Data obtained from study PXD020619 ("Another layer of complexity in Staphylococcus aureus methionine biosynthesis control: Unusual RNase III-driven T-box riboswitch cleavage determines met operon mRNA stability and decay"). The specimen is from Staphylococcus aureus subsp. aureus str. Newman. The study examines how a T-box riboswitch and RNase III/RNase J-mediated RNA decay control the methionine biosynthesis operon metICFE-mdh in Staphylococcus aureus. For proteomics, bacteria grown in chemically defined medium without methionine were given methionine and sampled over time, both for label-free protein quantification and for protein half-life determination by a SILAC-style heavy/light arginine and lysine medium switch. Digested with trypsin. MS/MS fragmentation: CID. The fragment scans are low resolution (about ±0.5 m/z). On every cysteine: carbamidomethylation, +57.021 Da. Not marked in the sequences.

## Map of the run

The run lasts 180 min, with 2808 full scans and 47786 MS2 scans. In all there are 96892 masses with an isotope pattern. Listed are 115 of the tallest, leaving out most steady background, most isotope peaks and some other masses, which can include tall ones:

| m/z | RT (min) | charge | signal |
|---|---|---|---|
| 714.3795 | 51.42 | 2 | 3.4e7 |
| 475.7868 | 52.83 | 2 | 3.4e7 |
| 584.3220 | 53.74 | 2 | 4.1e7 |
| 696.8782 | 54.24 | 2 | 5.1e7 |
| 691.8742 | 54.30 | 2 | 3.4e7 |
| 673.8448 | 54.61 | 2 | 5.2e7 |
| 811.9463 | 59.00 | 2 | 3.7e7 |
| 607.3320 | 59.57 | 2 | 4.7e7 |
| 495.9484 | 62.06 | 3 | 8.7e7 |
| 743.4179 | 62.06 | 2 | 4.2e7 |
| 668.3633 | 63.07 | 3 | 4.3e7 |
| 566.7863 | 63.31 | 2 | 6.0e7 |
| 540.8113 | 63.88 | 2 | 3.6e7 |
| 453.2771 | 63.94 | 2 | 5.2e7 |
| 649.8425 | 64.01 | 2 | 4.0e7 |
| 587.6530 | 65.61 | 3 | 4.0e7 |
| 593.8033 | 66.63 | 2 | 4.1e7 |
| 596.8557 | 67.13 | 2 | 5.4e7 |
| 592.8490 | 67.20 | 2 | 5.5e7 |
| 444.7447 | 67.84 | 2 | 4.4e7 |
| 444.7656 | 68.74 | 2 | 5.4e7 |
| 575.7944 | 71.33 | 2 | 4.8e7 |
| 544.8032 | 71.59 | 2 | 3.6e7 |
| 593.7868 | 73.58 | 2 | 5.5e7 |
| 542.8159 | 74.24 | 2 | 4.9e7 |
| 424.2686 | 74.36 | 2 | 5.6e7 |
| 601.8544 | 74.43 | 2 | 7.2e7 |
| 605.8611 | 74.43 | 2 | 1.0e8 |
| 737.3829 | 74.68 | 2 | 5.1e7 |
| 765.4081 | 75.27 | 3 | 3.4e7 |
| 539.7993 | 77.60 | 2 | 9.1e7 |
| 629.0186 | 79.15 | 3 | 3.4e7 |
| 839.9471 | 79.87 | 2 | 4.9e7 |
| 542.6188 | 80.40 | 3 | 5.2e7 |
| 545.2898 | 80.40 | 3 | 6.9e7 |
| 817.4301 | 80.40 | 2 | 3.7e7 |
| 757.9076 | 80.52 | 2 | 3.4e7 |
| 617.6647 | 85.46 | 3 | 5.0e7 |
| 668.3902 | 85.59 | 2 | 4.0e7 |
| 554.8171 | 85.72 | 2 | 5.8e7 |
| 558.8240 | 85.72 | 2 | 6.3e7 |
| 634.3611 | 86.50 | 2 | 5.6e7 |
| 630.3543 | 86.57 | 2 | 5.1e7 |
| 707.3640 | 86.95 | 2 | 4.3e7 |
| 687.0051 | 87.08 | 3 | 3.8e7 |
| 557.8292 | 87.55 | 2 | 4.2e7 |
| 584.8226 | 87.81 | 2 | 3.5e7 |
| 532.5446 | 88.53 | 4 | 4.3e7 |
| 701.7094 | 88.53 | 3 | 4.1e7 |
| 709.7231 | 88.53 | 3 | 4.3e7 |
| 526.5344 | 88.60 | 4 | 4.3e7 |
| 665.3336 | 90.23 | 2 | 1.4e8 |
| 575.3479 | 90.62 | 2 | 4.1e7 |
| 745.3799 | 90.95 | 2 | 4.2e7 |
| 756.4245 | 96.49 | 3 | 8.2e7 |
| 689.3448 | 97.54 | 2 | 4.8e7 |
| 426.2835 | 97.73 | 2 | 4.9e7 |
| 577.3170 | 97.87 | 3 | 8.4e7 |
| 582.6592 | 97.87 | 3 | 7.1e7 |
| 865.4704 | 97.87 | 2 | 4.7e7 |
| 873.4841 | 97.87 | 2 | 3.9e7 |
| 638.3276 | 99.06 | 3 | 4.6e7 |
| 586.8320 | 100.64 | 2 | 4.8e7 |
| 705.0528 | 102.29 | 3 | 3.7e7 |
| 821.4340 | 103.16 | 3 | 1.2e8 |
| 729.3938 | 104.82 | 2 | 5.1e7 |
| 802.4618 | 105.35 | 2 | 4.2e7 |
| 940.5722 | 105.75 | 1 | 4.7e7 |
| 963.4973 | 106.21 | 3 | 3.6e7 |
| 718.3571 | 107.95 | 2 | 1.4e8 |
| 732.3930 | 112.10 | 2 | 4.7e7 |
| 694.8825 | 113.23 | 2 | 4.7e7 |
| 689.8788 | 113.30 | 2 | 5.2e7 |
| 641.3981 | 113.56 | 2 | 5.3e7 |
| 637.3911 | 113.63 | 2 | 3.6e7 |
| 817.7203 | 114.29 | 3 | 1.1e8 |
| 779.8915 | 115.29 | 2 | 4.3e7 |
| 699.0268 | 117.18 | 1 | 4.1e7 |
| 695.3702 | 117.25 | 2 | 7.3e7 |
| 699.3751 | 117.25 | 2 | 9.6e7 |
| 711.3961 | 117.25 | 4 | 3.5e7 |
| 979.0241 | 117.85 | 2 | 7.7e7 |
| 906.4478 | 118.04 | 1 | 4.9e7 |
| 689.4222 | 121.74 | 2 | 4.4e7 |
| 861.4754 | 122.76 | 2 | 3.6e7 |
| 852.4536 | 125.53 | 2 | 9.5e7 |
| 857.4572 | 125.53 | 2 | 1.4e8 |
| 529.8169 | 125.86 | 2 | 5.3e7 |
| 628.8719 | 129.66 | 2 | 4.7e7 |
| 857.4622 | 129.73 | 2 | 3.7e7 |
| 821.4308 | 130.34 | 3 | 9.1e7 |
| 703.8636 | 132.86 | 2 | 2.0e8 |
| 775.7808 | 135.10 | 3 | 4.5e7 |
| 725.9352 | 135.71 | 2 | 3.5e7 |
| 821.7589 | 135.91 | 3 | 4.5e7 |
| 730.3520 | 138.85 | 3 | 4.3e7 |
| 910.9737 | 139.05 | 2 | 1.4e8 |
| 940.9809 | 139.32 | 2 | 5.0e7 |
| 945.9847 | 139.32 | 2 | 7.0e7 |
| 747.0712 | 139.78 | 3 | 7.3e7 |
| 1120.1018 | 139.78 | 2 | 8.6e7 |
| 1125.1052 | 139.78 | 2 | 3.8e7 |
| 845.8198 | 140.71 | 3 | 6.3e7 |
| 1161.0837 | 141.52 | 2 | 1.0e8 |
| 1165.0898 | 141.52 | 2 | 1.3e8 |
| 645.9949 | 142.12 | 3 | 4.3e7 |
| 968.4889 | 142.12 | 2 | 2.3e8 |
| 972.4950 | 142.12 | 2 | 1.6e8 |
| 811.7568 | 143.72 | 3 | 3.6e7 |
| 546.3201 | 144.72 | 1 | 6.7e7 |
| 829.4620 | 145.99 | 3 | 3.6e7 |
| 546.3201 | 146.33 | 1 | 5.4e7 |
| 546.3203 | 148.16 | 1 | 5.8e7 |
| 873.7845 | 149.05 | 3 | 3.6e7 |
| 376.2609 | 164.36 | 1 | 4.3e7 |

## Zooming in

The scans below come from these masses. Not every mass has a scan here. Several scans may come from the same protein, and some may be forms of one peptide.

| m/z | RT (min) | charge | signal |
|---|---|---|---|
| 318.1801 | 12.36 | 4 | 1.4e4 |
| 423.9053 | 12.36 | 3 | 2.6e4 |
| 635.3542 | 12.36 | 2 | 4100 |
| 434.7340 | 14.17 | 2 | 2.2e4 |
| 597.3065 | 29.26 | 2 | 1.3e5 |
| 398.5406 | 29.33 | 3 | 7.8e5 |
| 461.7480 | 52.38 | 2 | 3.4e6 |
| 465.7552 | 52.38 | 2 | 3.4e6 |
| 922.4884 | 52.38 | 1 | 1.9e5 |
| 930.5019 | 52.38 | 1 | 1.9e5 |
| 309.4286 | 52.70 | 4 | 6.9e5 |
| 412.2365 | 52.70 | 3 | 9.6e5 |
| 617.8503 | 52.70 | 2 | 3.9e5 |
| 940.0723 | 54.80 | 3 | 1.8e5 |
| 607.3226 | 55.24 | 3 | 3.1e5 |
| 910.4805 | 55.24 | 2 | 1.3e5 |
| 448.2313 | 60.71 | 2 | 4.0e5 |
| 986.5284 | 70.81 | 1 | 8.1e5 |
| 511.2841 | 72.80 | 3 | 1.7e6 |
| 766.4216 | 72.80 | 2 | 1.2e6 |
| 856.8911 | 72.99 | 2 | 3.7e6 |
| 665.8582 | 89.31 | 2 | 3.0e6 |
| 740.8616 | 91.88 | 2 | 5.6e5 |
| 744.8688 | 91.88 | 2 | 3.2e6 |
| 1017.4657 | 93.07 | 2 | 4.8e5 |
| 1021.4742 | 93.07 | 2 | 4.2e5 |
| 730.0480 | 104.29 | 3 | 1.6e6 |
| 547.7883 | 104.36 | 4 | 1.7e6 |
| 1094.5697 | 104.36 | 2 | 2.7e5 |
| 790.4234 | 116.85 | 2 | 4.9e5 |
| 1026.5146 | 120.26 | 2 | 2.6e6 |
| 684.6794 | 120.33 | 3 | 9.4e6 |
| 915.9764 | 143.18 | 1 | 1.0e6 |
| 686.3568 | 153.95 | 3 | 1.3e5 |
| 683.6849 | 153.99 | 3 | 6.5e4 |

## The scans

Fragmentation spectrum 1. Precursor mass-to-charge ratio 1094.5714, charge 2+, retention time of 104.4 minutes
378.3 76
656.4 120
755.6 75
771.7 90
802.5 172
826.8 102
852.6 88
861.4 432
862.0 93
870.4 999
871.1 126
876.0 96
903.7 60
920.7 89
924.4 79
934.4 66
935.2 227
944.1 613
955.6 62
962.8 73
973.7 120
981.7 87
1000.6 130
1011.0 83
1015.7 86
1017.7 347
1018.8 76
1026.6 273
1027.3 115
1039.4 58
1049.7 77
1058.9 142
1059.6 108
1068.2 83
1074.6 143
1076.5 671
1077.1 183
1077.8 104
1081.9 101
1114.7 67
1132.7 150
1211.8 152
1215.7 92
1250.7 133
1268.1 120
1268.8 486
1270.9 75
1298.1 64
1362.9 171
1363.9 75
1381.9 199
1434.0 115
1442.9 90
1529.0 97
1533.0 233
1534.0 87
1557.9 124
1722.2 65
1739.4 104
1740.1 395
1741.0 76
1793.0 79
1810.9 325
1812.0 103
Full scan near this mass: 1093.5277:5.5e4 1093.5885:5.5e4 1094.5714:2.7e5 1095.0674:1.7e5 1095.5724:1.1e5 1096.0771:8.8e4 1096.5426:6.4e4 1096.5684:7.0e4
Candidate sequences:
  STIFPNFIGHTFAVYDGR(+10.01)K(+8.01): 99%
From: Small ribosomal subunit protein uS19 (rpsS, A6QJ88)
Explained peaks:
378.3 y(3)
656.4 y(5)
755.6 y(6)
826.8 y(7)
870.4 y(15)^2+
903.7 b(8)-NH3
920.7 b(8)
944.1 y(16)^2+
955.6 y(8)-H2O
973.7 y(8)
1000.6 y(17)^2+
1017.7 b(18)^2+
1074.6 y(9)
1114.7 b(10)
1211.8 y(10)
1215.7 b(11)
1250.7 y(11)-H2O
1268.8 y(11)
1362.9 b(12)
1381.9 y(12)
1434.0 b(13)
1529.0 y(13)
1533.0 b(14)
1534.0 b(14) iso1
1722.2 y(15)-H2O
1740.1 y(15)
1741.0 y(15) iso1
1793.0 b(16)-H2O
1810.9 b(16)
1812.0 b(16) iso1

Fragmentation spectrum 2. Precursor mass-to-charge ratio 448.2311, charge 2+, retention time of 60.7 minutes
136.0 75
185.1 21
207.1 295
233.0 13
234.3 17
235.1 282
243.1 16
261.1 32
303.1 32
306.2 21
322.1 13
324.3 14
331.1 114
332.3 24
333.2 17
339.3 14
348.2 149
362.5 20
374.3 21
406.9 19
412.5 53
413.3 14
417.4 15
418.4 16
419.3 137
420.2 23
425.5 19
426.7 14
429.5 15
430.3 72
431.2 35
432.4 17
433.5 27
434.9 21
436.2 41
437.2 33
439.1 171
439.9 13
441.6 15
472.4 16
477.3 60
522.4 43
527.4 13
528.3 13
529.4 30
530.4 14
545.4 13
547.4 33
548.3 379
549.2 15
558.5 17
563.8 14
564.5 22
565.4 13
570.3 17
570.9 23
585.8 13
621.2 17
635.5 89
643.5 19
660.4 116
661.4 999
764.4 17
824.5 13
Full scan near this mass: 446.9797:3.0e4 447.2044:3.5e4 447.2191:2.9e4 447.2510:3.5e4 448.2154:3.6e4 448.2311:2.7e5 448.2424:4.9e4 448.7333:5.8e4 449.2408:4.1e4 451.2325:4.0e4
Candidate sequences:
  AYLESFR(+10.01): 99%
From: UPF0291 protein SAV1341 (SAV1341, P60074)
Explained peaks:
136.0 imm(Y)
185.1 y(1)
207.1 a(2)
235.1 b(2)
331.1 y(5)^2+ or b(3)-NH3
332.3 y(2)
348.2 b(3)
419.3 y(3)
420.2 y(3) iso1
439.1 prec-H2O^2+
477.3 b(4)
548.3 y(4)
549.2 y(4) iso1
661.4 y(5)

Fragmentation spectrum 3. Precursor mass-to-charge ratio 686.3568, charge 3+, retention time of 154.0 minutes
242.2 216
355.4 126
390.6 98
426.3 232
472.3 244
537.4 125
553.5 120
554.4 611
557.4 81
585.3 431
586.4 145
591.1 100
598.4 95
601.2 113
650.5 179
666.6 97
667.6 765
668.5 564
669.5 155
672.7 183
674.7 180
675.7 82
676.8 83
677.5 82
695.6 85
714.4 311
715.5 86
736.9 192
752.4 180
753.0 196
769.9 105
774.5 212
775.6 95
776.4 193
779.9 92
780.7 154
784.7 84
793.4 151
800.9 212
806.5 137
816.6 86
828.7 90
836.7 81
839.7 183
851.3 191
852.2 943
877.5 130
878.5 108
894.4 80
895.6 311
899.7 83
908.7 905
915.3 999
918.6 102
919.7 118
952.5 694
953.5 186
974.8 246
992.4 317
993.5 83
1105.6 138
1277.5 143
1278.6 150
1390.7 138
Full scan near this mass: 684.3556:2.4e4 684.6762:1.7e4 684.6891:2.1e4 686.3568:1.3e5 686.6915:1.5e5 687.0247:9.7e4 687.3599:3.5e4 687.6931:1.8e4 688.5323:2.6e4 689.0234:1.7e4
Candidate sequences:
  DLQDIEYDLGDLLQAISK(+8.01): 99%
From: tRNA-2-methylthio-N(6)-dimethylallyladenosine synthase (miaB, A6QGJ1)
Explained peaks:
242.2 y(2)
355.4 y(3)
426.3 y(4)
472.3 b(4)
537.4 y(5)-NH3
553.5 b(9)^2+
554.4 y(5)
557.4 a(5)
585.3 b(5)
586.4 b(5) iso1
591.1 y(11)^2+
650.5 y(6)-NH3
667.6 y(6)
672.7 y(12)^2+
714.4 b(6)
715.5 b(6) iso1
736.9 y(13)^2+
752.4 b(13)^2+
780.7 y(7)
784.7 y(14)-H2O^2+
793.4 y(14)^2+
816.6 b(14)^2+
851.3 y(15)^2+
852.2 b(15)^2+
877.5 b(7)
895.6 y(8)
899.7 b(16)-H2O^2+
908.7 b(16)^2+
915.3 y(16)^2+
992.4 b(8)
993.5 b(8) iso1
1105.6 b(9)
1277.5 b(11)
1390.7 b(12)

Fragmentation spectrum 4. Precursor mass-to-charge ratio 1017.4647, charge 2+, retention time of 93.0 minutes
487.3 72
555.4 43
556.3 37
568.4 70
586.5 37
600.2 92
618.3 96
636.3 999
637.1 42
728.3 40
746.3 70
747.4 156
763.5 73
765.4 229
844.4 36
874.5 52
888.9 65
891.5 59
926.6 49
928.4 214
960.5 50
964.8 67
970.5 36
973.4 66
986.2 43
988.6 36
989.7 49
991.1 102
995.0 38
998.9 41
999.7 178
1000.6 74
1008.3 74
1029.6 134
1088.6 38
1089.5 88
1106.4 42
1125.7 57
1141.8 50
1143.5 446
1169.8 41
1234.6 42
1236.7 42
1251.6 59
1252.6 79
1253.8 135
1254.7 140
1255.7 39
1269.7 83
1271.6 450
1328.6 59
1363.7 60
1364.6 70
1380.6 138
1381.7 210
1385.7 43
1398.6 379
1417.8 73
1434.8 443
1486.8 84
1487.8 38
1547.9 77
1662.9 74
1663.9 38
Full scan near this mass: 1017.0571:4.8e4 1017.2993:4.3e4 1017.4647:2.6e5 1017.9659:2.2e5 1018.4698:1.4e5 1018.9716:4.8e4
Candidate sequences:
  WANDLYQNTYEPGSTFK: 99%
From: Penicillin binding protein 1 (pbp1, A0A218M136)
Explained peaks:
487.3 b(4)
600.2 b(5)
618.3 y(6)-H2O
636.3 y(6)
746.3 b(6)-NH3
747.4 y(7)-H2O
765.4 y(7)
874.5 b(7)-NH3
888.9 y(15)^2+
891.5 b(7)
928.4 y(8)
1029.6 y(9)
1088.6 b(9)-H2O
1089.5 b(9)-NH3
1106.4 b(9)
1125.7 y(10)-H2O
1143.5 y(10)
1251.6 b(10)-H2O
1252.6 b(10)-NH3
1269.7 b(10)
1271.6 y(11)
1380.6 b(11)-H2O
1381.7 b(11)-NH3
1398.6 b(11)
1434.8 y(12)
1547.9 y(13)
1662.9 y(14)
1663.9 y(14) iso1

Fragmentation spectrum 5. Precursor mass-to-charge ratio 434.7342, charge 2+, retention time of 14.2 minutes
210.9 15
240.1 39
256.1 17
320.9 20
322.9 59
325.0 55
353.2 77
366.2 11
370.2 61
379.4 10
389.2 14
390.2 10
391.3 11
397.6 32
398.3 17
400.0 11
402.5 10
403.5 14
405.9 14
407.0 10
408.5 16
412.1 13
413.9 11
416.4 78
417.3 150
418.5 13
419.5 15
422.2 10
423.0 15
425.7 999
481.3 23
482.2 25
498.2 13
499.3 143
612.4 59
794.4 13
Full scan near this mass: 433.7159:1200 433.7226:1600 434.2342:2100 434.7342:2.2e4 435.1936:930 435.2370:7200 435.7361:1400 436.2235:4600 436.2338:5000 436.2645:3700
Candidate sequences:
  QQIENTK(+8.01): 98%
From: UPF0291 protein SAV1341 (SAV1341, P60074)
Explained peaks:
240.1 b(2)-NH3
425.7 prec-H2O^2+
499.3 y(4) or b(4)
612.4 y(5)

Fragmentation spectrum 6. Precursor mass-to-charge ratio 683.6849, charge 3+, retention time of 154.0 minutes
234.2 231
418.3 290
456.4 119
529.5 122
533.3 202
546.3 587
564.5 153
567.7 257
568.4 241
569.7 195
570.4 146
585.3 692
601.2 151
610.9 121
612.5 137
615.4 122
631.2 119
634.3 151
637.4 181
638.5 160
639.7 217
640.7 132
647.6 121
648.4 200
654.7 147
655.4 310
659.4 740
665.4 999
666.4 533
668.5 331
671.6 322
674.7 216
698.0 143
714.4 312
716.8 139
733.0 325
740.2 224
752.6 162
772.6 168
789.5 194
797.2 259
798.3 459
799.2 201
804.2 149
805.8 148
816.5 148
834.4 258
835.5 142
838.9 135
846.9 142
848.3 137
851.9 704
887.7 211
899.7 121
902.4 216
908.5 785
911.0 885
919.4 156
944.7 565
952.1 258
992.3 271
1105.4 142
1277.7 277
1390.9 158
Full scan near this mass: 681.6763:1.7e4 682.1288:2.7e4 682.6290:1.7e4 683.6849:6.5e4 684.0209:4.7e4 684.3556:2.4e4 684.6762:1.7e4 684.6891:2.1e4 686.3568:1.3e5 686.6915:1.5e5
Against scan 3, this peptide measures about 8.02 Da lighter. The peaks in common include that scan's b(6), b(8), b(9), b(11), b(13)^2+, b(14)^2+, b(15)^2+ and b(16)^2+. Shifted by that mass: that scan's y(2) to 234.2, y(4) to 418.3, y(5) to 546.3, y(6) to 659.4, y(7) to 772.6.
Candidate sequences:
  DLQDIEYDLGDLLQAISK: 99%
From: tRNA-2-methylthio-N(6)-dimethylallyladenosine synthase (miaB, A6QGJ1)
Explained peaks:
234.2 y(2)
418.3 y(4)
529.5 y(10)^2+
546.3 y(5)
585.3 b(5)
639.7 b(11)^2+
659.4 y(6)
668.5 y(12)^2+
714.4 b(6)
733.0 y(13)^2+
752.6 b(13)^2+
772.6 y(7)
789.5 y(14)^2+
816.5 b(14)^2+
846.9 y(15)^2+
851.9 b(15)^2+
887.7 y(8)
899.7 b(16)-H2O^2+
908.5 b(16)^2+
911.0 y(16)^2+
944.7 y(9)
952.1 b(17)^2+
992.3 b(8)
1105.4 b(9)
1277.7 b(11)

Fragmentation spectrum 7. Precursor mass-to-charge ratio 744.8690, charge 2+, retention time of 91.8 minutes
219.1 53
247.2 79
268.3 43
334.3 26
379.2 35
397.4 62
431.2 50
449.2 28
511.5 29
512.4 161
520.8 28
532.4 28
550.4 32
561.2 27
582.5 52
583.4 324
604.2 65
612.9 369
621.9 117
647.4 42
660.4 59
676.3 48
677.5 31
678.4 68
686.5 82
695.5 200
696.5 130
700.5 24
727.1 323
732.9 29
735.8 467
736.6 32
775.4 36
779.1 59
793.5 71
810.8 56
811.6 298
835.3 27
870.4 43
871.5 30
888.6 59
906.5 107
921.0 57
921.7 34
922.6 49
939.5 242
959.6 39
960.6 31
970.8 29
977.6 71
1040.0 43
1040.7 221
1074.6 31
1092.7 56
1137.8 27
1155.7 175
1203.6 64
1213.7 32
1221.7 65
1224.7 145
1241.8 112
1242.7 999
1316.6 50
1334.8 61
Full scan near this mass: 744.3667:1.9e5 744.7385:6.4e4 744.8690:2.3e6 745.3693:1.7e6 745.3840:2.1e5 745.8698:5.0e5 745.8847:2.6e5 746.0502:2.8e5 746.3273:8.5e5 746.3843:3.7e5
Candidate sequences:
  VFSDTQDIADELK(+8.01): 99%
From: Cell division protein SepF (sepF, A6QG89)
Explained peaks:
247.2 b(2)
268.3 y(2)
334.3 b(3)
397.4 y(3)
431.2 b(4)-H2O
449.2 b(4)
512.4 y(4)
532.4 b(5)-H2O
550.4 b(5)
583.4 y(5)
612.9 y(11)-H2O^2+
621.9 y(11)^2+
660.4 b(6)-H2O
678.4 b(6)
686.5 y(12)-H2O^2+
695.5 y(12)^2+
696.5 y(6)
735.8 prec-H2O^2+
775.4 b(7)-H2O
793.5 b(7)
811.6 y(7)
888.6 b(8)-H2O
906.5 b(8)
922.6 y(8)-NH3
939.5 y(8)
959.6 b(9)-H2O
977.6 b(9)
1040.7 y(9)
1074.6 b(10)-H2O
1092.7 b(10)
1155.7 y(10)
1203.6 b(11)-H2O
1221.7 b(11)
1224.7 y(11)-H2O
1242.7 y(11)
1316.6 b(12)-H2O
1334.8 b(12)

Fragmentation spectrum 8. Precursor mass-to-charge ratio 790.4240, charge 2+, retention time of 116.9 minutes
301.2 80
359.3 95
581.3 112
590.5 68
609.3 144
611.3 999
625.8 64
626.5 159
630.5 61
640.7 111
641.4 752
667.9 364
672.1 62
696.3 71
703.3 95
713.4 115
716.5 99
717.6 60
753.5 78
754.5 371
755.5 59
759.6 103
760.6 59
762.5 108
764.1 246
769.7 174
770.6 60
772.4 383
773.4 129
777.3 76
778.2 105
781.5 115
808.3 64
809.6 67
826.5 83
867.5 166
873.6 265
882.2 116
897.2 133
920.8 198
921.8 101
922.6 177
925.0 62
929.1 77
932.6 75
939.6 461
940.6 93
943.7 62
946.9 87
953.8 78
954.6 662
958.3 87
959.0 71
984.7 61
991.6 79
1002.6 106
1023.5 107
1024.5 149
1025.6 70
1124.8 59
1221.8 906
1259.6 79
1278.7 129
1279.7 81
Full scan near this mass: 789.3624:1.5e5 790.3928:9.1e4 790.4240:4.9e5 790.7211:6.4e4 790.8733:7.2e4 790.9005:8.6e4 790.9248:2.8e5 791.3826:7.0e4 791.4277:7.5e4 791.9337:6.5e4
Candidate sequences:
  MNLPGISLLPETER(+10.01): 99%
From: Penicillin binding protein 1 (pbp1, A0A218M136)
Explained peaks:
359.3 b(3)
609.3 b(6)-NH3
611.3 y(11)^2+
626.5 b(6)
641.4 y(5)
667.9 y(12)^2+
696.3 b(7)-NH3
713.4 b(7)
754.5 y(6)
755.5 y(6) iso1
781.5 prec-H2O^2+
809.6 b(8)-NH3
826.5 b(8)
867.5 y(7)
922.6 b(9)-NH3
939.6 b(9)
940.6 b(9) iso1
954.6 y(8)
1124.8 y(10)
1221.8 y(11)

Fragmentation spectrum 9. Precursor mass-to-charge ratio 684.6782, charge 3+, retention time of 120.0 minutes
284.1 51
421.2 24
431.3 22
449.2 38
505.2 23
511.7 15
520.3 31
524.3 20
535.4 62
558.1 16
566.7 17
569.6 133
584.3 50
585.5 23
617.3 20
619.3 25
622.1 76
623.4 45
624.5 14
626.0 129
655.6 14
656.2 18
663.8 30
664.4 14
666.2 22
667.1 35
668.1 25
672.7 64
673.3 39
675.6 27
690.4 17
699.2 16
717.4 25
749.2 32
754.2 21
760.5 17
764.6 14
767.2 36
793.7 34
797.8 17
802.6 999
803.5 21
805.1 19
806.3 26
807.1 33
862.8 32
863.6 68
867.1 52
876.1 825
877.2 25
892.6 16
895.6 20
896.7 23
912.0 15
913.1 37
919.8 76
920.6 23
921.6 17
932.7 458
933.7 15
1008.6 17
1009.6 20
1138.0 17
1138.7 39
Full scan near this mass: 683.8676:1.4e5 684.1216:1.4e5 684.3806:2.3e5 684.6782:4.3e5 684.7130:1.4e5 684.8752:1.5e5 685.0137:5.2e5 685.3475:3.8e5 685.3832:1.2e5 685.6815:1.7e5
Against scan 1, the neutral mass is about 136.12 Da lighter. Shifted by that mass, divided by the ion's charge: that scan's y(5) to 520.3 (y(4) here), y(6) to 619.3 (y(5) here), y(15)^2+ to 802.6 (y(14)^2+ here), y(16)^2+ to 876.1 (y(15)^2+ here), y(17)^2+ to 932.7 (y(16)^2+ here).
Candidate sequences:
  STIFPNFIGHTFAVYDGR(+10.01): 99%
From: Small ribosomal subunit protein uS19 (rpsS, A6QJ88)
Explained peaks:
284.1 b(3)-H2O
431.3 b(4)-H2O
449.2 b(4)
520.3 y(4)
619.3 y(5)
623.4 y(11)^2+
717.4 b(13)^2+
767.2 b(14)^2+
802.6 y(14)^2+
876.1 y(15)^2+
932.7 y(16)^2+

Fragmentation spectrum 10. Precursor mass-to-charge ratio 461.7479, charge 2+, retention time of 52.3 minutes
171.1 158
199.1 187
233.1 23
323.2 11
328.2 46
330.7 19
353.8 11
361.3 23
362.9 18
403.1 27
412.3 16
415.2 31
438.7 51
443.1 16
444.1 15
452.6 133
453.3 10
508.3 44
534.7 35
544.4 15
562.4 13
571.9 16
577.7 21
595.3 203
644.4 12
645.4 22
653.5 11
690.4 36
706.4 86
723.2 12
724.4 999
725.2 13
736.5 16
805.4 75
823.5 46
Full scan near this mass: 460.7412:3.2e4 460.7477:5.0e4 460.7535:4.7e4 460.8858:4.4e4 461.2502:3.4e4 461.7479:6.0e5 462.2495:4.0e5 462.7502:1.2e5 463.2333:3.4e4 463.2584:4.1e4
Candidate sequences:
  VVESFKDV: 99%
From: DUF2188 domain-containing protein (NWMN_2406, A0A0H3KIU5)
Explained peaks:
171.1 a(2)
199.1 b(2)
233.1 y(2)
328.2 b(3)
361.3 y(3)
415.2 b(4)
452.6 prec-H2O^2+
508.3 y(4)
595.3 y(5)
690.4 b(6)
706.4 y(6)-H2O
724.4 y(6)
725.2 y(6) iso1
823.5 y(7)

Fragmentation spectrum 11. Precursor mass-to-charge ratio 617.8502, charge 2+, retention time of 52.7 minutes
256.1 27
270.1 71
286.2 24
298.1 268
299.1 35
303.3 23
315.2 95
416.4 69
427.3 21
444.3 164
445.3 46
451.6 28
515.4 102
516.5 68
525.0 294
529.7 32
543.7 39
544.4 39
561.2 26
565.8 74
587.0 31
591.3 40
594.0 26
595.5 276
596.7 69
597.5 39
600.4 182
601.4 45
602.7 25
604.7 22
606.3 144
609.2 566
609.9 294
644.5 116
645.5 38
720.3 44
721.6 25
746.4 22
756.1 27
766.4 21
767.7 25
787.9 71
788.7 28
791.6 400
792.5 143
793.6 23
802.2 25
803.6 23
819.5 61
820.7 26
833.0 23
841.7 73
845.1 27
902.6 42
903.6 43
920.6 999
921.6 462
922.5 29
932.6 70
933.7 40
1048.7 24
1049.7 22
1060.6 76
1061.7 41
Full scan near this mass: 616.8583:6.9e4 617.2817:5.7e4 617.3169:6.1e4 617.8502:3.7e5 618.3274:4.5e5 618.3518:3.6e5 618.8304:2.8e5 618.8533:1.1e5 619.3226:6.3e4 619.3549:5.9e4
Candidate sequences:
  WKEFEVIKR: 99%
From: DUF2188 domain-containing protein (NWMN_2406, A0A0H3KIU5)
Explained peaks:
286.2 y(2)-NH3
298.1 b(2)-NH3
303.3 y(2)
315.2 b(2)
427.3 b(3)-NH3
444.3 b(3)
445.3 b(3) iso1
515.4 y(4)
525.0 y(8)^2+
591.3 b(4)
609.2 prec-H2O^2+
644.5 y(5)
645.5 y(5) iso1
720.3 b(5)
791.6 y(6)
792.5 y(6) iso1
819.5 b(6)
820.7 b(6) iso1
902.6 y(7)-H2O
903.6 y(7)-NH3
920.6 y(7)
921.6 y(7) iso1
932.6 b(7)
933.7 b(7) iso1
1048.7 y(8)
1060.6 b(8)
1061.7 b(8) iso1

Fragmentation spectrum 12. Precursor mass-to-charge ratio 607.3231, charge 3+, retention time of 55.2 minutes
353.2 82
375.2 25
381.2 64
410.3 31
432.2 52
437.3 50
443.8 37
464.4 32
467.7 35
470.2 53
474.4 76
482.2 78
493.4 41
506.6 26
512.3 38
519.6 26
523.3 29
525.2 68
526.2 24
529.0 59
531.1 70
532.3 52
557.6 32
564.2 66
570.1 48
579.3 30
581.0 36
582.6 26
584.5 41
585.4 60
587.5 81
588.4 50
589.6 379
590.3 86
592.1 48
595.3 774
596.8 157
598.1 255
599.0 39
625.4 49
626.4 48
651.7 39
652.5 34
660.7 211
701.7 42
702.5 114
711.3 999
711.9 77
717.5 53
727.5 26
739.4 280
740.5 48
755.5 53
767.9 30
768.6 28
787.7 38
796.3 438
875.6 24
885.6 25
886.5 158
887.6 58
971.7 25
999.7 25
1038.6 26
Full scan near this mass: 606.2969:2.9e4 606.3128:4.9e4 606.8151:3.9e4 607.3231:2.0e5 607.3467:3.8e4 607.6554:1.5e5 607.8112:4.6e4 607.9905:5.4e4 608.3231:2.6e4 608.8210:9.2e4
Candidate sequences:
  EVGLTQEEAK(+8.01)EQTALR(+10.01): 99%
From: UPF0291 protein SAV1341 (SAV1341, P60074)
Explained peaks:
596.8 y(10)^2+
598.1 y(5)
599.0 y(5) iso1
660.7 y(11)^2+
702.5 y(12)-H2O^2+
711.3 y(12)^2+
727.5 y(6)
739.4 b(7)-H2O
740.5 b(7)-H2O iso1
796.3 y(14)^2+
886.5 b(8)
887.6 b(8) iso1

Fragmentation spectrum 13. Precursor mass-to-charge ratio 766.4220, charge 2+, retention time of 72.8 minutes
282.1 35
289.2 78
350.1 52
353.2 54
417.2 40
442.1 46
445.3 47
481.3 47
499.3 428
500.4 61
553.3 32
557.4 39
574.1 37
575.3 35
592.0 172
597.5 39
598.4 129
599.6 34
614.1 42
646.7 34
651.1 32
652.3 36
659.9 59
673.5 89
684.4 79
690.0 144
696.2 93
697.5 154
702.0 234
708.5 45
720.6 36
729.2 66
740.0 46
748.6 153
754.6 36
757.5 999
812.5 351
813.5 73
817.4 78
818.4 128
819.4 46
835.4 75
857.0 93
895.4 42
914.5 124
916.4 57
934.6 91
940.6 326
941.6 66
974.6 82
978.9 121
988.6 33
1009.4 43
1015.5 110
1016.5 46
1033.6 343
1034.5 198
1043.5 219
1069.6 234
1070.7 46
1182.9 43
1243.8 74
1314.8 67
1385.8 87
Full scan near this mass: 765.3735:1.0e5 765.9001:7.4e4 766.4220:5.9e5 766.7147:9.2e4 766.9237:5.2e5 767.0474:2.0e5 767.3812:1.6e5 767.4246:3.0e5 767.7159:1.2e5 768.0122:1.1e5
Candidate sequences:
  EGYLEKDVVPIAAK: 99%
From: DUF2188 domain-containing protein (NWMN_2406, A0A0H3KIU5)
Explained peaks:
289.2 y(3)
350.1 b(3)
445.3 b(4)-H2O
481.3 y(5)-H2O
499.3 y(5)
500.4 y(5) iso1
592.0 y(11)^2+
598.4 y(6)
673.5 y(12)^2+
697.5 y(7)
702.0 y(13)^2+
757.5 prec-H2O^2+
812.5 y(8)
813.5 y(8) iso1
817.4 b(7)-H2O
818.4 b(7)-NH3
819.4 b(7)-NH3 iso1
835.4 b(7)
916.4 b(8)-H2O
934.6 b(8)
940.6 y(9)
941.6 y(9) iso1
1015.5 b(9)-H2O
1033.6 b(9)
1034.5 b(9) iso1
1069.6 y(10)
1070.7 y(10) iso1
1243.8 b(11)
1314.8 b(12)
1385.8 b(13)

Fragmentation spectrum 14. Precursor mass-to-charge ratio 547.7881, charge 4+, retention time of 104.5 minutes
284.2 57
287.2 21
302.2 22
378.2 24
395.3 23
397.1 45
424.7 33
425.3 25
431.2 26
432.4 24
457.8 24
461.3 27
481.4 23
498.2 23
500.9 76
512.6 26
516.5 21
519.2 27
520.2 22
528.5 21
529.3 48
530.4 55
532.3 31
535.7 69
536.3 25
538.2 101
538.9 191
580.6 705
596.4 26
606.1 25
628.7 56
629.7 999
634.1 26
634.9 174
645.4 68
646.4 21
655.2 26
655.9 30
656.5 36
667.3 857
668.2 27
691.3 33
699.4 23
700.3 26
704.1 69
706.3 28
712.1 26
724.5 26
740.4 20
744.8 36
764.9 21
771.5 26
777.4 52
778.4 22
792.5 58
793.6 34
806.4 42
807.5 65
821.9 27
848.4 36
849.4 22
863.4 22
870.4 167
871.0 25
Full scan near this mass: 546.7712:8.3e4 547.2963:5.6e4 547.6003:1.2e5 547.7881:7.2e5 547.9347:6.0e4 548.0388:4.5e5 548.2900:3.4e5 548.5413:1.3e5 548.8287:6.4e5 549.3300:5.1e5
Candidate sequences:
  STIFPNFIGHTFAVYDGR(+10.01)K(+8.01): 99%
From: Small ribosomal subunit protein uS19 (rpsS, A6QJ88)
Explained peaks:
302.2 b(3)
538.2 y(9)^2+
580.6 y(15)^3+
629.7 y(16)^3+
634.9 y(11)^2+
667.3 y(17)^3+
807.5 b(7)
870.4 y(15)^2+

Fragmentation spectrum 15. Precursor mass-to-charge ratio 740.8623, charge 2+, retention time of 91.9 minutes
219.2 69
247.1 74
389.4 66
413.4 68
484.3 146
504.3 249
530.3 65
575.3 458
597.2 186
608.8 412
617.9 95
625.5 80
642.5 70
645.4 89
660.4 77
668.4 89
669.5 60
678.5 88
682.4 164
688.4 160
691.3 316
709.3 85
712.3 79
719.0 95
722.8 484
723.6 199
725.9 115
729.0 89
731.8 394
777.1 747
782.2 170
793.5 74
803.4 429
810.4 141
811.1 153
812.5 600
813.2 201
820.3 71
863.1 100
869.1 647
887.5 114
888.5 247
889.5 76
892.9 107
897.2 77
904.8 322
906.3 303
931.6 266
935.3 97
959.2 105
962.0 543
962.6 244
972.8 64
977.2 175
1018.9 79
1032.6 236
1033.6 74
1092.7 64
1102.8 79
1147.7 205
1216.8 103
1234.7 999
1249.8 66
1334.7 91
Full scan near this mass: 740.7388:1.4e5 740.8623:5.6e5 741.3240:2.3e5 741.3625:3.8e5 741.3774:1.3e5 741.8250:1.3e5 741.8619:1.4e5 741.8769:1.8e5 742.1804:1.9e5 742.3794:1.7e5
Against scan 7, this peptide measures about 8.01 Da lighter. Recurring here: that scan's b(2), b(6), b(7), b(8), b(10) and b(12). Moved by the same mass: scan 7's y(3) to 389.4, y(4) to 504.3, y(5) to 575.3, y(6) to 688.4, y(7) to 803.4.
Candidate sequences:
  VFSDTQDIADELK: 99%
From: Cell division protein SepF (sepF, A6QG89)
Explained peaks:
219.2 a(2)
247.1 b(2)
389.4 y(3)
504.3 y(4)
575.3 y(5)
617.9 y(11)^2+
660.4 b(6)-H2O
678.5 b(6)
682.4 y(12)-H2O^2+
688.4 y(6)
691.3 y(12)^2+
731.8 prec-H2O^2+
793.5 b(7)
803.4 y(7)
888.5 b(8)-H2O
906.3 b(8)
931.6 y(8)
1032.6 y(9)
1033.6 y(9) iso1
1092.7 b(10)
1147.7 y(10)
1234.7 y(11)
1334.7 b(12)

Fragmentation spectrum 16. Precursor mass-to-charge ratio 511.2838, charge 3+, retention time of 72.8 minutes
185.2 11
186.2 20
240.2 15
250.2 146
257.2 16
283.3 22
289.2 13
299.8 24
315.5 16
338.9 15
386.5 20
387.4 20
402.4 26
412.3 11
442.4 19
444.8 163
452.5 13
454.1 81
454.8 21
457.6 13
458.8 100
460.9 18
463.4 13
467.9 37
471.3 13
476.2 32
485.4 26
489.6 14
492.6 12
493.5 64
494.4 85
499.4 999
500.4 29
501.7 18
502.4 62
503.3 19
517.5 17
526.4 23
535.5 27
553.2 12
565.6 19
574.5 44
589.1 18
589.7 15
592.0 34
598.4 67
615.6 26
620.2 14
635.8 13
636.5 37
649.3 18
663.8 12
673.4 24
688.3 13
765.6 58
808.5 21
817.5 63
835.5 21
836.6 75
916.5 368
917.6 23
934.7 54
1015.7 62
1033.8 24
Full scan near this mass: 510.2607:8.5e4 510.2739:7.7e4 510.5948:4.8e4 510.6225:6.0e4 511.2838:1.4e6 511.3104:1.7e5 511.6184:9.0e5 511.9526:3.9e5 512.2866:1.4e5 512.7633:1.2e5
The same neutral mass as scan 13, at another charge and at about the same time. Recurring here: scan 13's b(7), b(8), y(5), y(6), y(11)^2+ and y(12)^2+.
Candidate sequences:
  EGYLEKDVVPIAAK: 99%
From: DUF2188 domain-containing protein (NWMN_2406, A0A0H3KIU5)
Explained peaks:
250.2 y(5)^2+
299.8 y(6)^2+
402.4 y(4)
458.8 b(8)-H2O^2+
467.9 b(8)^2+
499.4 y(5)
500.4 y(5) iso1
526.4 y(10)-H2O^2+
535.5 y(10)^2+
592.0 y(11)^2+
598.4 y(6)
673.4 y(12)^2+
835.5 b(7)
916.5 b(8)-H2O
917.6 b(8)-H2O iso1
934.7 b(8)

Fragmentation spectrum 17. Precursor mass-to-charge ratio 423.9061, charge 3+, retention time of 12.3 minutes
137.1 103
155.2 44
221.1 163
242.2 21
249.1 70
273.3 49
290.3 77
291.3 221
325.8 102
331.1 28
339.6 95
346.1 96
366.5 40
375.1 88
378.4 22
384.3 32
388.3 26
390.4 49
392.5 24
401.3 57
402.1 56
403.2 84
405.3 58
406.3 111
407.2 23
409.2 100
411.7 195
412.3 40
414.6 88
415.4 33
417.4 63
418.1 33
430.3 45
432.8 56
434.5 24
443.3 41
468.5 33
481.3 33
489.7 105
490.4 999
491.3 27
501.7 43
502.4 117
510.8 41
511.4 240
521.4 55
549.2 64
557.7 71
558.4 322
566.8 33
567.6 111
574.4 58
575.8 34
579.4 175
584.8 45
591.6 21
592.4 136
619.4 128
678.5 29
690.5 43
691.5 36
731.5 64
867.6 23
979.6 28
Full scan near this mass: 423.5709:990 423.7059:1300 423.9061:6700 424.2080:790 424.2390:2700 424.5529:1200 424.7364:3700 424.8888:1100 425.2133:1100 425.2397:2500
Candidate sequences:
  TFK(+8.01)GHVADDK(+8.01)K(+8.01): 99%
From: Small ribosomal subunit protein uS19 (rpsS, A6QJ88)
Explained peaks:
155.2 y(1)
221.1 a(2)
249.1 b(2)
273.3 y(2)-H2O
291.3 y(2)
339.6 b(6)^2+
346.1 y(6)^2+
375.1 b(7)^2+
388.3 y(3)-H2O
406.3 y(3)
407.2 y(3) iso1
414.6 y(7)^2+
432.8 b(8)^2+
443.3 y(8)^2+
490.4 b(9)^2+
502.4 y(9)-H2O^2+
511.4 y(9)^2+
521.4 y(4)
558.4 b(10)^2+
579.4 b(5)
584.8 y(10)^2+
592.4 y(5)
678.5 b(6)
979.6 b(9)

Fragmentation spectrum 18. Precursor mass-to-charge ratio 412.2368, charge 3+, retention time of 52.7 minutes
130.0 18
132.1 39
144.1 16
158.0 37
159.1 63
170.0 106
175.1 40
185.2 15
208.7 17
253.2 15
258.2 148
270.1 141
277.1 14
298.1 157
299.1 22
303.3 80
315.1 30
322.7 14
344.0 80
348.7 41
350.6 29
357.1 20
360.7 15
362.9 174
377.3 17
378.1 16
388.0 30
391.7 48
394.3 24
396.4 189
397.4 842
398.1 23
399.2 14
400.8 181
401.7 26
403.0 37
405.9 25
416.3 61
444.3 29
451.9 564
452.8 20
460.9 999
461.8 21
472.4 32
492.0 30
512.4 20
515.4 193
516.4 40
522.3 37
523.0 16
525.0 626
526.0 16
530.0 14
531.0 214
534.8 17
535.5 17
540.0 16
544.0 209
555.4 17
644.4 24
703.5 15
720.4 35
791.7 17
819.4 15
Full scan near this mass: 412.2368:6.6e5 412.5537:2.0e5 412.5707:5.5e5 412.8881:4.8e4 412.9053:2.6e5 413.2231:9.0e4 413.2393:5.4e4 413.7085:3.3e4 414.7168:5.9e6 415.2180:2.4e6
The same neutral mass as scan 11, at another charge and at about the same time. Recurring here: scan 11's b(2), b(3), b(5), y(2), y(4), y(5) and y(8)^2+.
Candidate sequences:
  WKEFEVIKR: 99%
From: DUF2188 domain-containing protein (NWMN_2406, A0A0H3KIU5)
Explained peaks:
175.1 y(1)
258.2 y(4)^2+
298.1 b(2)-NH3
303.3 y(2)
315.1 b(2)
396.4 y(6)^2+
444.3 b(3)
451.9 y(7)-H2O^2+
460.9 y(7)^2+
515.4 y(4)
516.4 y(4) iso1
525.0 y(8)^2+
531.0 b(8)^2+
644.4 y(5)
720.4 b(5)

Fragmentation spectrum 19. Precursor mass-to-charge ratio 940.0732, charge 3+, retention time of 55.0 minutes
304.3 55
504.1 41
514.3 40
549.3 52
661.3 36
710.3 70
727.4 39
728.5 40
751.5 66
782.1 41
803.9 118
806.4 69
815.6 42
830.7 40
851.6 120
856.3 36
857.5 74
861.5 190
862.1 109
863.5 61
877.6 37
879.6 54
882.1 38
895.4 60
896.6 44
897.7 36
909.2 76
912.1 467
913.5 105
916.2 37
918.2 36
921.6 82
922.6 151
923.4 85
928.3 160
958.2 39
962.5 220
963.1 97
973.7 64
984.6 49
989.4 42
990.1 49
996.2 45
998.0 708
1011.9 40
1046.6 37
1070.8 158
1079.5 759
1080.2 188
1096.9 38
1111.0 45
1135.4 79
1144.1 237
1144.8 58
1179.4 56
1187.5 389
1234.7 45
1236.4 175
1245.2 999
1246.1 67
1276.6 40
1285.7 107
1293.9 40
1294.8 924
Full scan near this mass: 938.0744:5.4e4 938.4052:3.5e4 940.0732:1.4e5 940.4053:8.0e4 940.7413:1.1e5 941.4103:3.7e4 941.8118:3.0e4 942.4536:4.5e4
Candidate sequences:
  TEVDSEYATTDNEEHIQEQSNQDK(+8.01): 99%
From: DUF2188 domain-containing protein (NWMN_2406, A0A0H3KIU5)
Explained peaks:
514.3 b(5)-H2O
661.3 b(6)
710.3 y(6)-NH3
727.4 y(6)
728.5 b(13)^2+
803.9 y(13)^2+
856.3 y(7)
861.5 b(15)^2+ or y(14)^2+
895.4 b(8)
896.6 b(8) iso1
912.1 y(15)^2+
962.5 y(16)^2+
984.6 y(8)
998.0 y(17)^2+
1046.6 b(18)^2+
1070.8 y(18)-H2O^2+
1079.5 y(18)^2+
1144.1 y(19)^2+
1187.5 y(20)^2+
1234.7 y(10)
1236.4 y(21)-H2O^2+ or y(21)-NH3^2+
1245.2 y(21)^2+
1285.7 y(22)-H2O^2+
1294.8 y(22)^2+

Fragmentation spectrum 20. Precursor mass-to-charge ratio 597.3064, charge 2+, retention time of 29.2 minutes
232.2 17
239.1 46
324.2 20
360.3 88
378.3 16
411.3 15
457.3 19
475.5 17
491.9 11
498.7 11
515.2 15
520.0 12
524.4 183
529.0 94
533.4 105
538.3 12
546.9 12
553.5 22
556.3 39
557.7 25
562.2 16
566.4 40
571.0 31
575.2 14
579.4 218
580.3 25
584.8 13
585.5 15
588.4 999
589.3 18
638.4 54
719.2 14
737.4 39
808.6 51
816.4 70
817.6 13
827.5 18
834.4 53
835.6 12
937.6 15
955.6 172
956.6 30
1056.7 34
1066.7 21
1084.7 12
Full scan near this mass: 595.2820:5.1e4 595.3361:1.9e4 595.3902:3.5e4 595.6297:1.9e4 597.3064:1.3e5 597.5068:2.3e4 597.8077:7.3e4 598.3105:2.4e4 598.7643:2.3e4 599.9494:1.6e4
Candidate sequences:
  HTFAVYDGRK: 99%
From: Small ribosomal subunit protein uS19 (rpsS, A6QJ88)
Explained peaks:
239.1 b(2)
360.3 y(3)
524.4 b(9)^2+
529.0 y(9)^2+
556.3 b(5)
588.4 prec-H2O^2+
638.4 y(5)
737.4 y(6)
808.6 y(7)
816.4 b(7)-H2O
817.6 b(7)-H2O iso1
834.4 b(7)
835.6 b(7) iso1
955.6 y(8)
956.6 y(8) iso1
1056.7 y(9)

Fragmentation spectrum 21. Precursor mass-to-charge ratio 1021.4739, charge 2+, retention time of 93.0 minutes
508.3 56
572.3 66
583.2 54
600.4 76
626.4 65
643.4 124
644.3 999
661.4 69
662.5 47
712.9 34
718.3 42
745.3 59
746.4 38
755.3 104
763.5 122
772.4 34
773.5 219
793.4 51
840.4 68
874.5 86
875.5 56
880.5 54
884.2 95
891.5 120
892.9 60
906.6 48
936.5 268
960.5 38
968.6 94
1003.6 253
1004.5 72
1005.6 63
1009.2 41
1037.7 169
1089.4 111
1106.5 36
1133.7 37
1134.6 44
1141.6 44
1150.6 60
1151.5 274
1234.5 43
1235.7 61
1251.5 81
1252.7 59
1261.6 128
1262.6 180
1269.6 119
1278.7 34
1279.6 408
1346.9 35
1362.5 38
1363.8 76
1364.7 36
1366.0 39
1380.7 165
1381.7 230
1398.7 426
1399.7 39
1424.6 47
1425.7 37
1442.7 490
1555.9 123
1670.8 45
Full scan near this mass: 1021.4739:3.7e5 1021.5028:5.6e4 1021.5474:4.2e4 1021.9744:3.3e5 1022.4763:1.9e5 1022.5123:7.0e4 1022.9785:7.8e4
Against scan 4, the neutral mass is about 8.02 Da heavier. Recurring here: that scan's b(5), b(7), b(9), b(10) and b(11). Shifted by that mass: scan 4's y(6) to 644.3, y(7) to 773.5, y(8) to 936.5, y(9) to 1037.7, y(10) to 1151.5.
Candidate sequences:
  WANDLYQNTYEPGSTFK(+8.01): 99%
From: Penicillin binding protein 1 (pbp1, A0A218M136)
Explained peaks:
583.2 b(5)-NH3
600.4 b(5)
626.4 y(6)-H2O
644.3 y(6)
745.3 b(6)-H2O
763.5 b(6)
773.5 y(7)
874.5 b(7)-NH3
875.5 b(7)-NH3 iso1
884.2 y(15)-H2O^2+
891.5 b(7)
936.5 y(8)
1037.7 y(9)
1089.4 b(9)-NH3
1106.5 b(9)
1133.7 y(10)-H2O
1134.6 y(10)-NH3
1151.5 y(10)
1251.5 b(10)-H2O
1261.6 y(11)-H2O
1262.6 y(11)-NH3
1269.6 b(10)
1279.6 y(11)
1380.7 b(11)-H2O
1381.7 b(11)-NH3
1398.7 b(11)
1399.7 b(11) iso1
1424.6 y(12)-H2O
1442.7 y(12)
1555.9 y(13)
1670.8 y(14)

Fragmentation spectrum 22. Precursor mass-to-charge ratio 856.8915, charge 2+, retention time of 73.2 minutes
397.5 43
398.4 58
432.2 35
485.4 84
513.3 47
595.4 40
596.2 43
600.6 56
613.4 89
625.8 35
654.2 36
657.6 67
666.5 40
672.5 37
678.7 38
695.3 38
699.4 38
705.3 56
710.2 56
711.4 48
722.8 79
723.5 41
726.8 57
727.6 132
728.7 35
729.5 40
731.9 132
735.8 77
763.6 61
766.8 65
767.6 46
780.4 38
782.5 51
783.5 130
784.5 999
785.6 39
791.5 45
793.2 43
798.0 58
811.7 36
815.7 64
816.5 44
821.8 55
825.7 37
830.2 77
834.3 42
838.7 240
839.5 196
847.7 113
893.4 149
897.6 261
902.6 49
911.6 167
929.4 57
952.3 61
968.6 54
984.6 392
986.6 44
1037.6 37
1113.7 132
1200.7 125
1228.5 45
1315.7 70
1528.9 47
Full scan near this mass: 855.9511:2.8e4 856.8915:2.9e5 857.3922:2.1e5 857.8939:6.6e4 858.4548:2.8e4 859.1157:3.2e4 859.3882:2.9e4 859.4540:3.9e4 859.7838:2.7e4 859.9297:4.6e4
Candidate sequences:
  SYFDSESIGNQSGGVR(+10.01): 99%
From: DUF2188 domain-containing protein (NWMN_2406, A0A0H3KIU5)
Explained peaks:
485.4 y(5)
513.3 b(4)
595.4 y(6)-H2O
613.4 y(6)
727.6 y(7)
728.7 y(7) iso1
729.5 b(6)
731.9 y(14)^2+
784.5 y(8)
785.6 y(8) iso1
816.5 b(7)
847.7 prec-H2O^2+
897.6 y(9)
911.6 b(8)-H2O
929.4 b(8)
968.6 b(9)-H2O
984.6 y(10)
986.6 b(9)
1113.7 y(11)
1200.7 y(12)
1528.9 b(15)

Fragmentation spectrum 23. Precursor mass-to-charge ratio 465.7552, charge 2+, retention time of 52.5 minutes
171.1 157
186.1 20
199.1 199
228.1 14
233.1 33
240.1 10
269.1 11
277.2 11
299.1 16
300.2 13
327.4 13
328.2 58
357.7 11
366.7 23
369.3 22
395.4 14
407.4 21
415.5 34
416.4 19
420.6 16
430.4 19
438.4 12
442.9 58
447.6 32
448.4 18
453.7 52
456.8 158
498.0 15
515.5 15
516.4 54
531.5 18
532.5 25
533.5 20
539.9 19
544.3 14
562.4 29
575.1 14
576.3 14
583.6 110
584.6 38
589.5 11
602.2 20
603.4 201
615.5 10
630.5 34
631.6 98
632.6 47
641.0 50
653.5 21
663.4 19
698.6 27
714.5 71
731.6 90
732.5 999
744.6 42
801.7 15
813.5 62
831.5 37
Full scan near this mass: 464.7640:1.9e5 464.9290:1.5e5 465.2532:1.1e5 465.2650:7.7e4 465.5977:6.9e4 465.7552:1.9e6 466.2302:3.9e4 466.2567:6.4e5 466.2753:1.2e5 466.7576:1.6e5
Against scan 10, the neutral mass is about 8.01 Da heavier. The peaks in common include scan 10's b(2), b(3) and y(2). Moved by the same mass: that scan's b(6) to 698.6, y(3) to 369.3, y(4) to 516.4, y(5) to 603.4, y(6) to 732.5.
Candidate sequences:
  VVESFK(+8.01)DV: 99%
From: DUF2188 domain-containing protein (NWMN_2406, A0A0H3KIU5)
Explained peaks:
171.1 a(2)
199.1 b(2)
233.1 y(2)
328.2 b(3)
366.7 y(6)^2+
369.3 y(3)
456.8 prec-H2O^2+
516.4 y(4)
562.4 b(5)
603.4 y(5)
698.6 b(6)
714.5 y(6)-H2O
732.5 y(6)
831.5 y(7)

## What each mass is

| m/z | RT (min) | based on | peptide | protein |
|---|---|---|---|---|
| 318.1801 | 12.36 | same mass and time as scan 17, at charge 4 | TFK(+8.01)GHVADDK(+8.01)K(+8.01) | rpsS |
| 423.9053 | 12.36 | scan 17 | TFK(+8.01)GHVADDK(+8.01)K(+8.01) | rpsS |
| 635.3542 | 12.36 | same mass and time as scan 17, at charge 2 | TFK(+8.01)GHVADDK(+8.01)K(+8.01) | rpsS |
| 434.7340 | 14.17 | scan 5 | QQIENTK(+8.01) | SAV1341 |
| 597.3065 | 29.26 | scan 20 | HTFAVYDGRK | rpsS |
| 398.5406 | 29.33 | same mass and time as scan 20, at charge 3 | HTFAVYDGRK | rpsS |
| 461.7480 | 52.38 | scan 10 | VVESFKDV | DUF2188 domain-containing protein (A0A0H3KIU5) |
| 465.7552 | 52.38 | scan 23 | VVESFK(+8.01)DV | DUF2188 domain-containing protein (A0A0H3KIU5) |
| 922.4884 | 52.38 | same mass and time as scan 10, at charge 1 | VVESFKDV | DUF2188 domain-containing protein (A0A0H3KIU5) |
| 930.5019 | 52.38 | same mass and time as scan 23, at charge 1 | VVESFK(+8.01)DV | DUF2188 domain-containing protein (A0A0H3KIU5) |
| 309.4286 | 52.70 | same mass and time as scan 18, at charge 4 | WKEFEVIKR | DUF2188 domain-containing protein (A0A0H3KIU5) |
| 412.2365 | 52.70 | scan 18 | WKEFEVIKR | DUF2188 domain-containing protein (A0A0H3KIU5) |
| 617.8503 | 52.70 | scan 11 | WKEFEVIKR | DUF2188 domain-containing protein (A0A0H3KIU5) |
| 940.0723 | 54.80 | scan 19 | TEVDSEYATTDNEEHIQEQSNQDK(+8.01) | DUF2188 domain-containing protein (A0A0H3KIU5) |
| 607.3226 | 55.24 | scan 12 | EVGLTQEEAK(+8.01)EQTALR(+10.01) | SAV1341 |
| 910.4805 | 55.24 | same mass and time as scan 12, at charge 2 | EVGLTQEEAK(+8.01)EQTALR(+10.01) | SAV1341 |
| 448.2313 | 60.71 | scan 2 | AYLESFR(+10.01) | SAV1341 |
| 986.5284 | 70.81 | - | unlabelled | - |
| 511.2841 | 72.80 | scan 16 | EGYLEKDVVPIAAK | DUF2188 domain-containing protein (A0A0H3KIU5) |
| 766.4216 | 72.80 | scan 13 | EGYLEKDVVPIAAK | DUF2188 domain-containing protein (A0A0H3KIU5) |
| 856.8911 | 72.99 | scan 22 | SYFDSESIGNQSGGVR(+10.01) | DUF2188 domain-containing protein (A0A0H3KIU5) |
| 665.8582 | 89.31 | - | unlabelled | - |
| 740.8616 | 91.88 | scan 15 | VFSDTQDIADELK | sepF |
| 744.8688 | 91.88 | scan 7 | VFSDTQDIADELK(+8.01) | sepF |
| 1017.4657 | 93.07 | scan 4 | WANDLYQNTYEPGSTFK | pbp1 |
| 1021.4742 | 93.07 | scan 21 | WANDLYQNTYEPGSTFK(+8.01) | pbp1 |
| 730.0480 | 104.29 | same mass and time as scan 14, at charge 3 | STIFPNFIGHTFAVYDGR(+10.01)K(+8.01) | rpsS |
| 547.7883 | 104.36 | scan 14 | STIFPNFIGHTFAVYDGR(+10.01)K(+8.01) | rpsS |
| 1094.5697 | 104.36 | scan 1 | STIFPNFIGHTFAVYDGR(+10.01)K(+8.01) | rpsS |
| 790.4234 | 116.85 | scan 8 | MNLPGISLLPETER(+10.01) | pbp1 |
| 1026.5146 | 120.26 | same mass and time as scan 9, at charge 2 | STIFPNFIGHTFAVYDGR(+10.01) | rpsS |
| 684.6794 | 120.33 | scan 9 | STIFPNFIGHTFAVYDGR(+10.01) | rpsS |
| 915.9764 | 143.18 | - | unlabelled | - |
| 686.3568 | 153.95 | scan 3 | DLQDIEYDLGDLLQAISK(+8.01) | miaB |
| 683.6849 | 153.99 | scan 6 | DLQDIEYDLGDLLQAISK | miaB |

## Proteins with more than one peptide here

- Scans 1, 9, 14, 17 and 20: 4 peptides of Small ribosomal subunit protein uS19 (rpsS, A6QJ88). These scans cover residues 38-56 and 79-89 of its 92 residues.
- Scans 2, 5 and 12: 3 peptides of UPF0291 protein SAV1341 (SAV1341, P60074). These scans cover residues 20-35, 37-43 and 48-54 of its 79 residues.
- Scans 4, 8 and 21: 2 peptides of Penicillin binding protein 1 (pbp1, A0A218M136). These scans cover residues 156-169 and 301-317 of its 744 residues.
- Scans 10, 11, 13, 16, 18, 19, 22 and 23: 5 peptides of DUF2188 domain-containing protein (NWMN_2406, A0A0H3KIU5). These scans cover residues 36-44, 57-70, 103-142 and 155-162 of its 162 residues.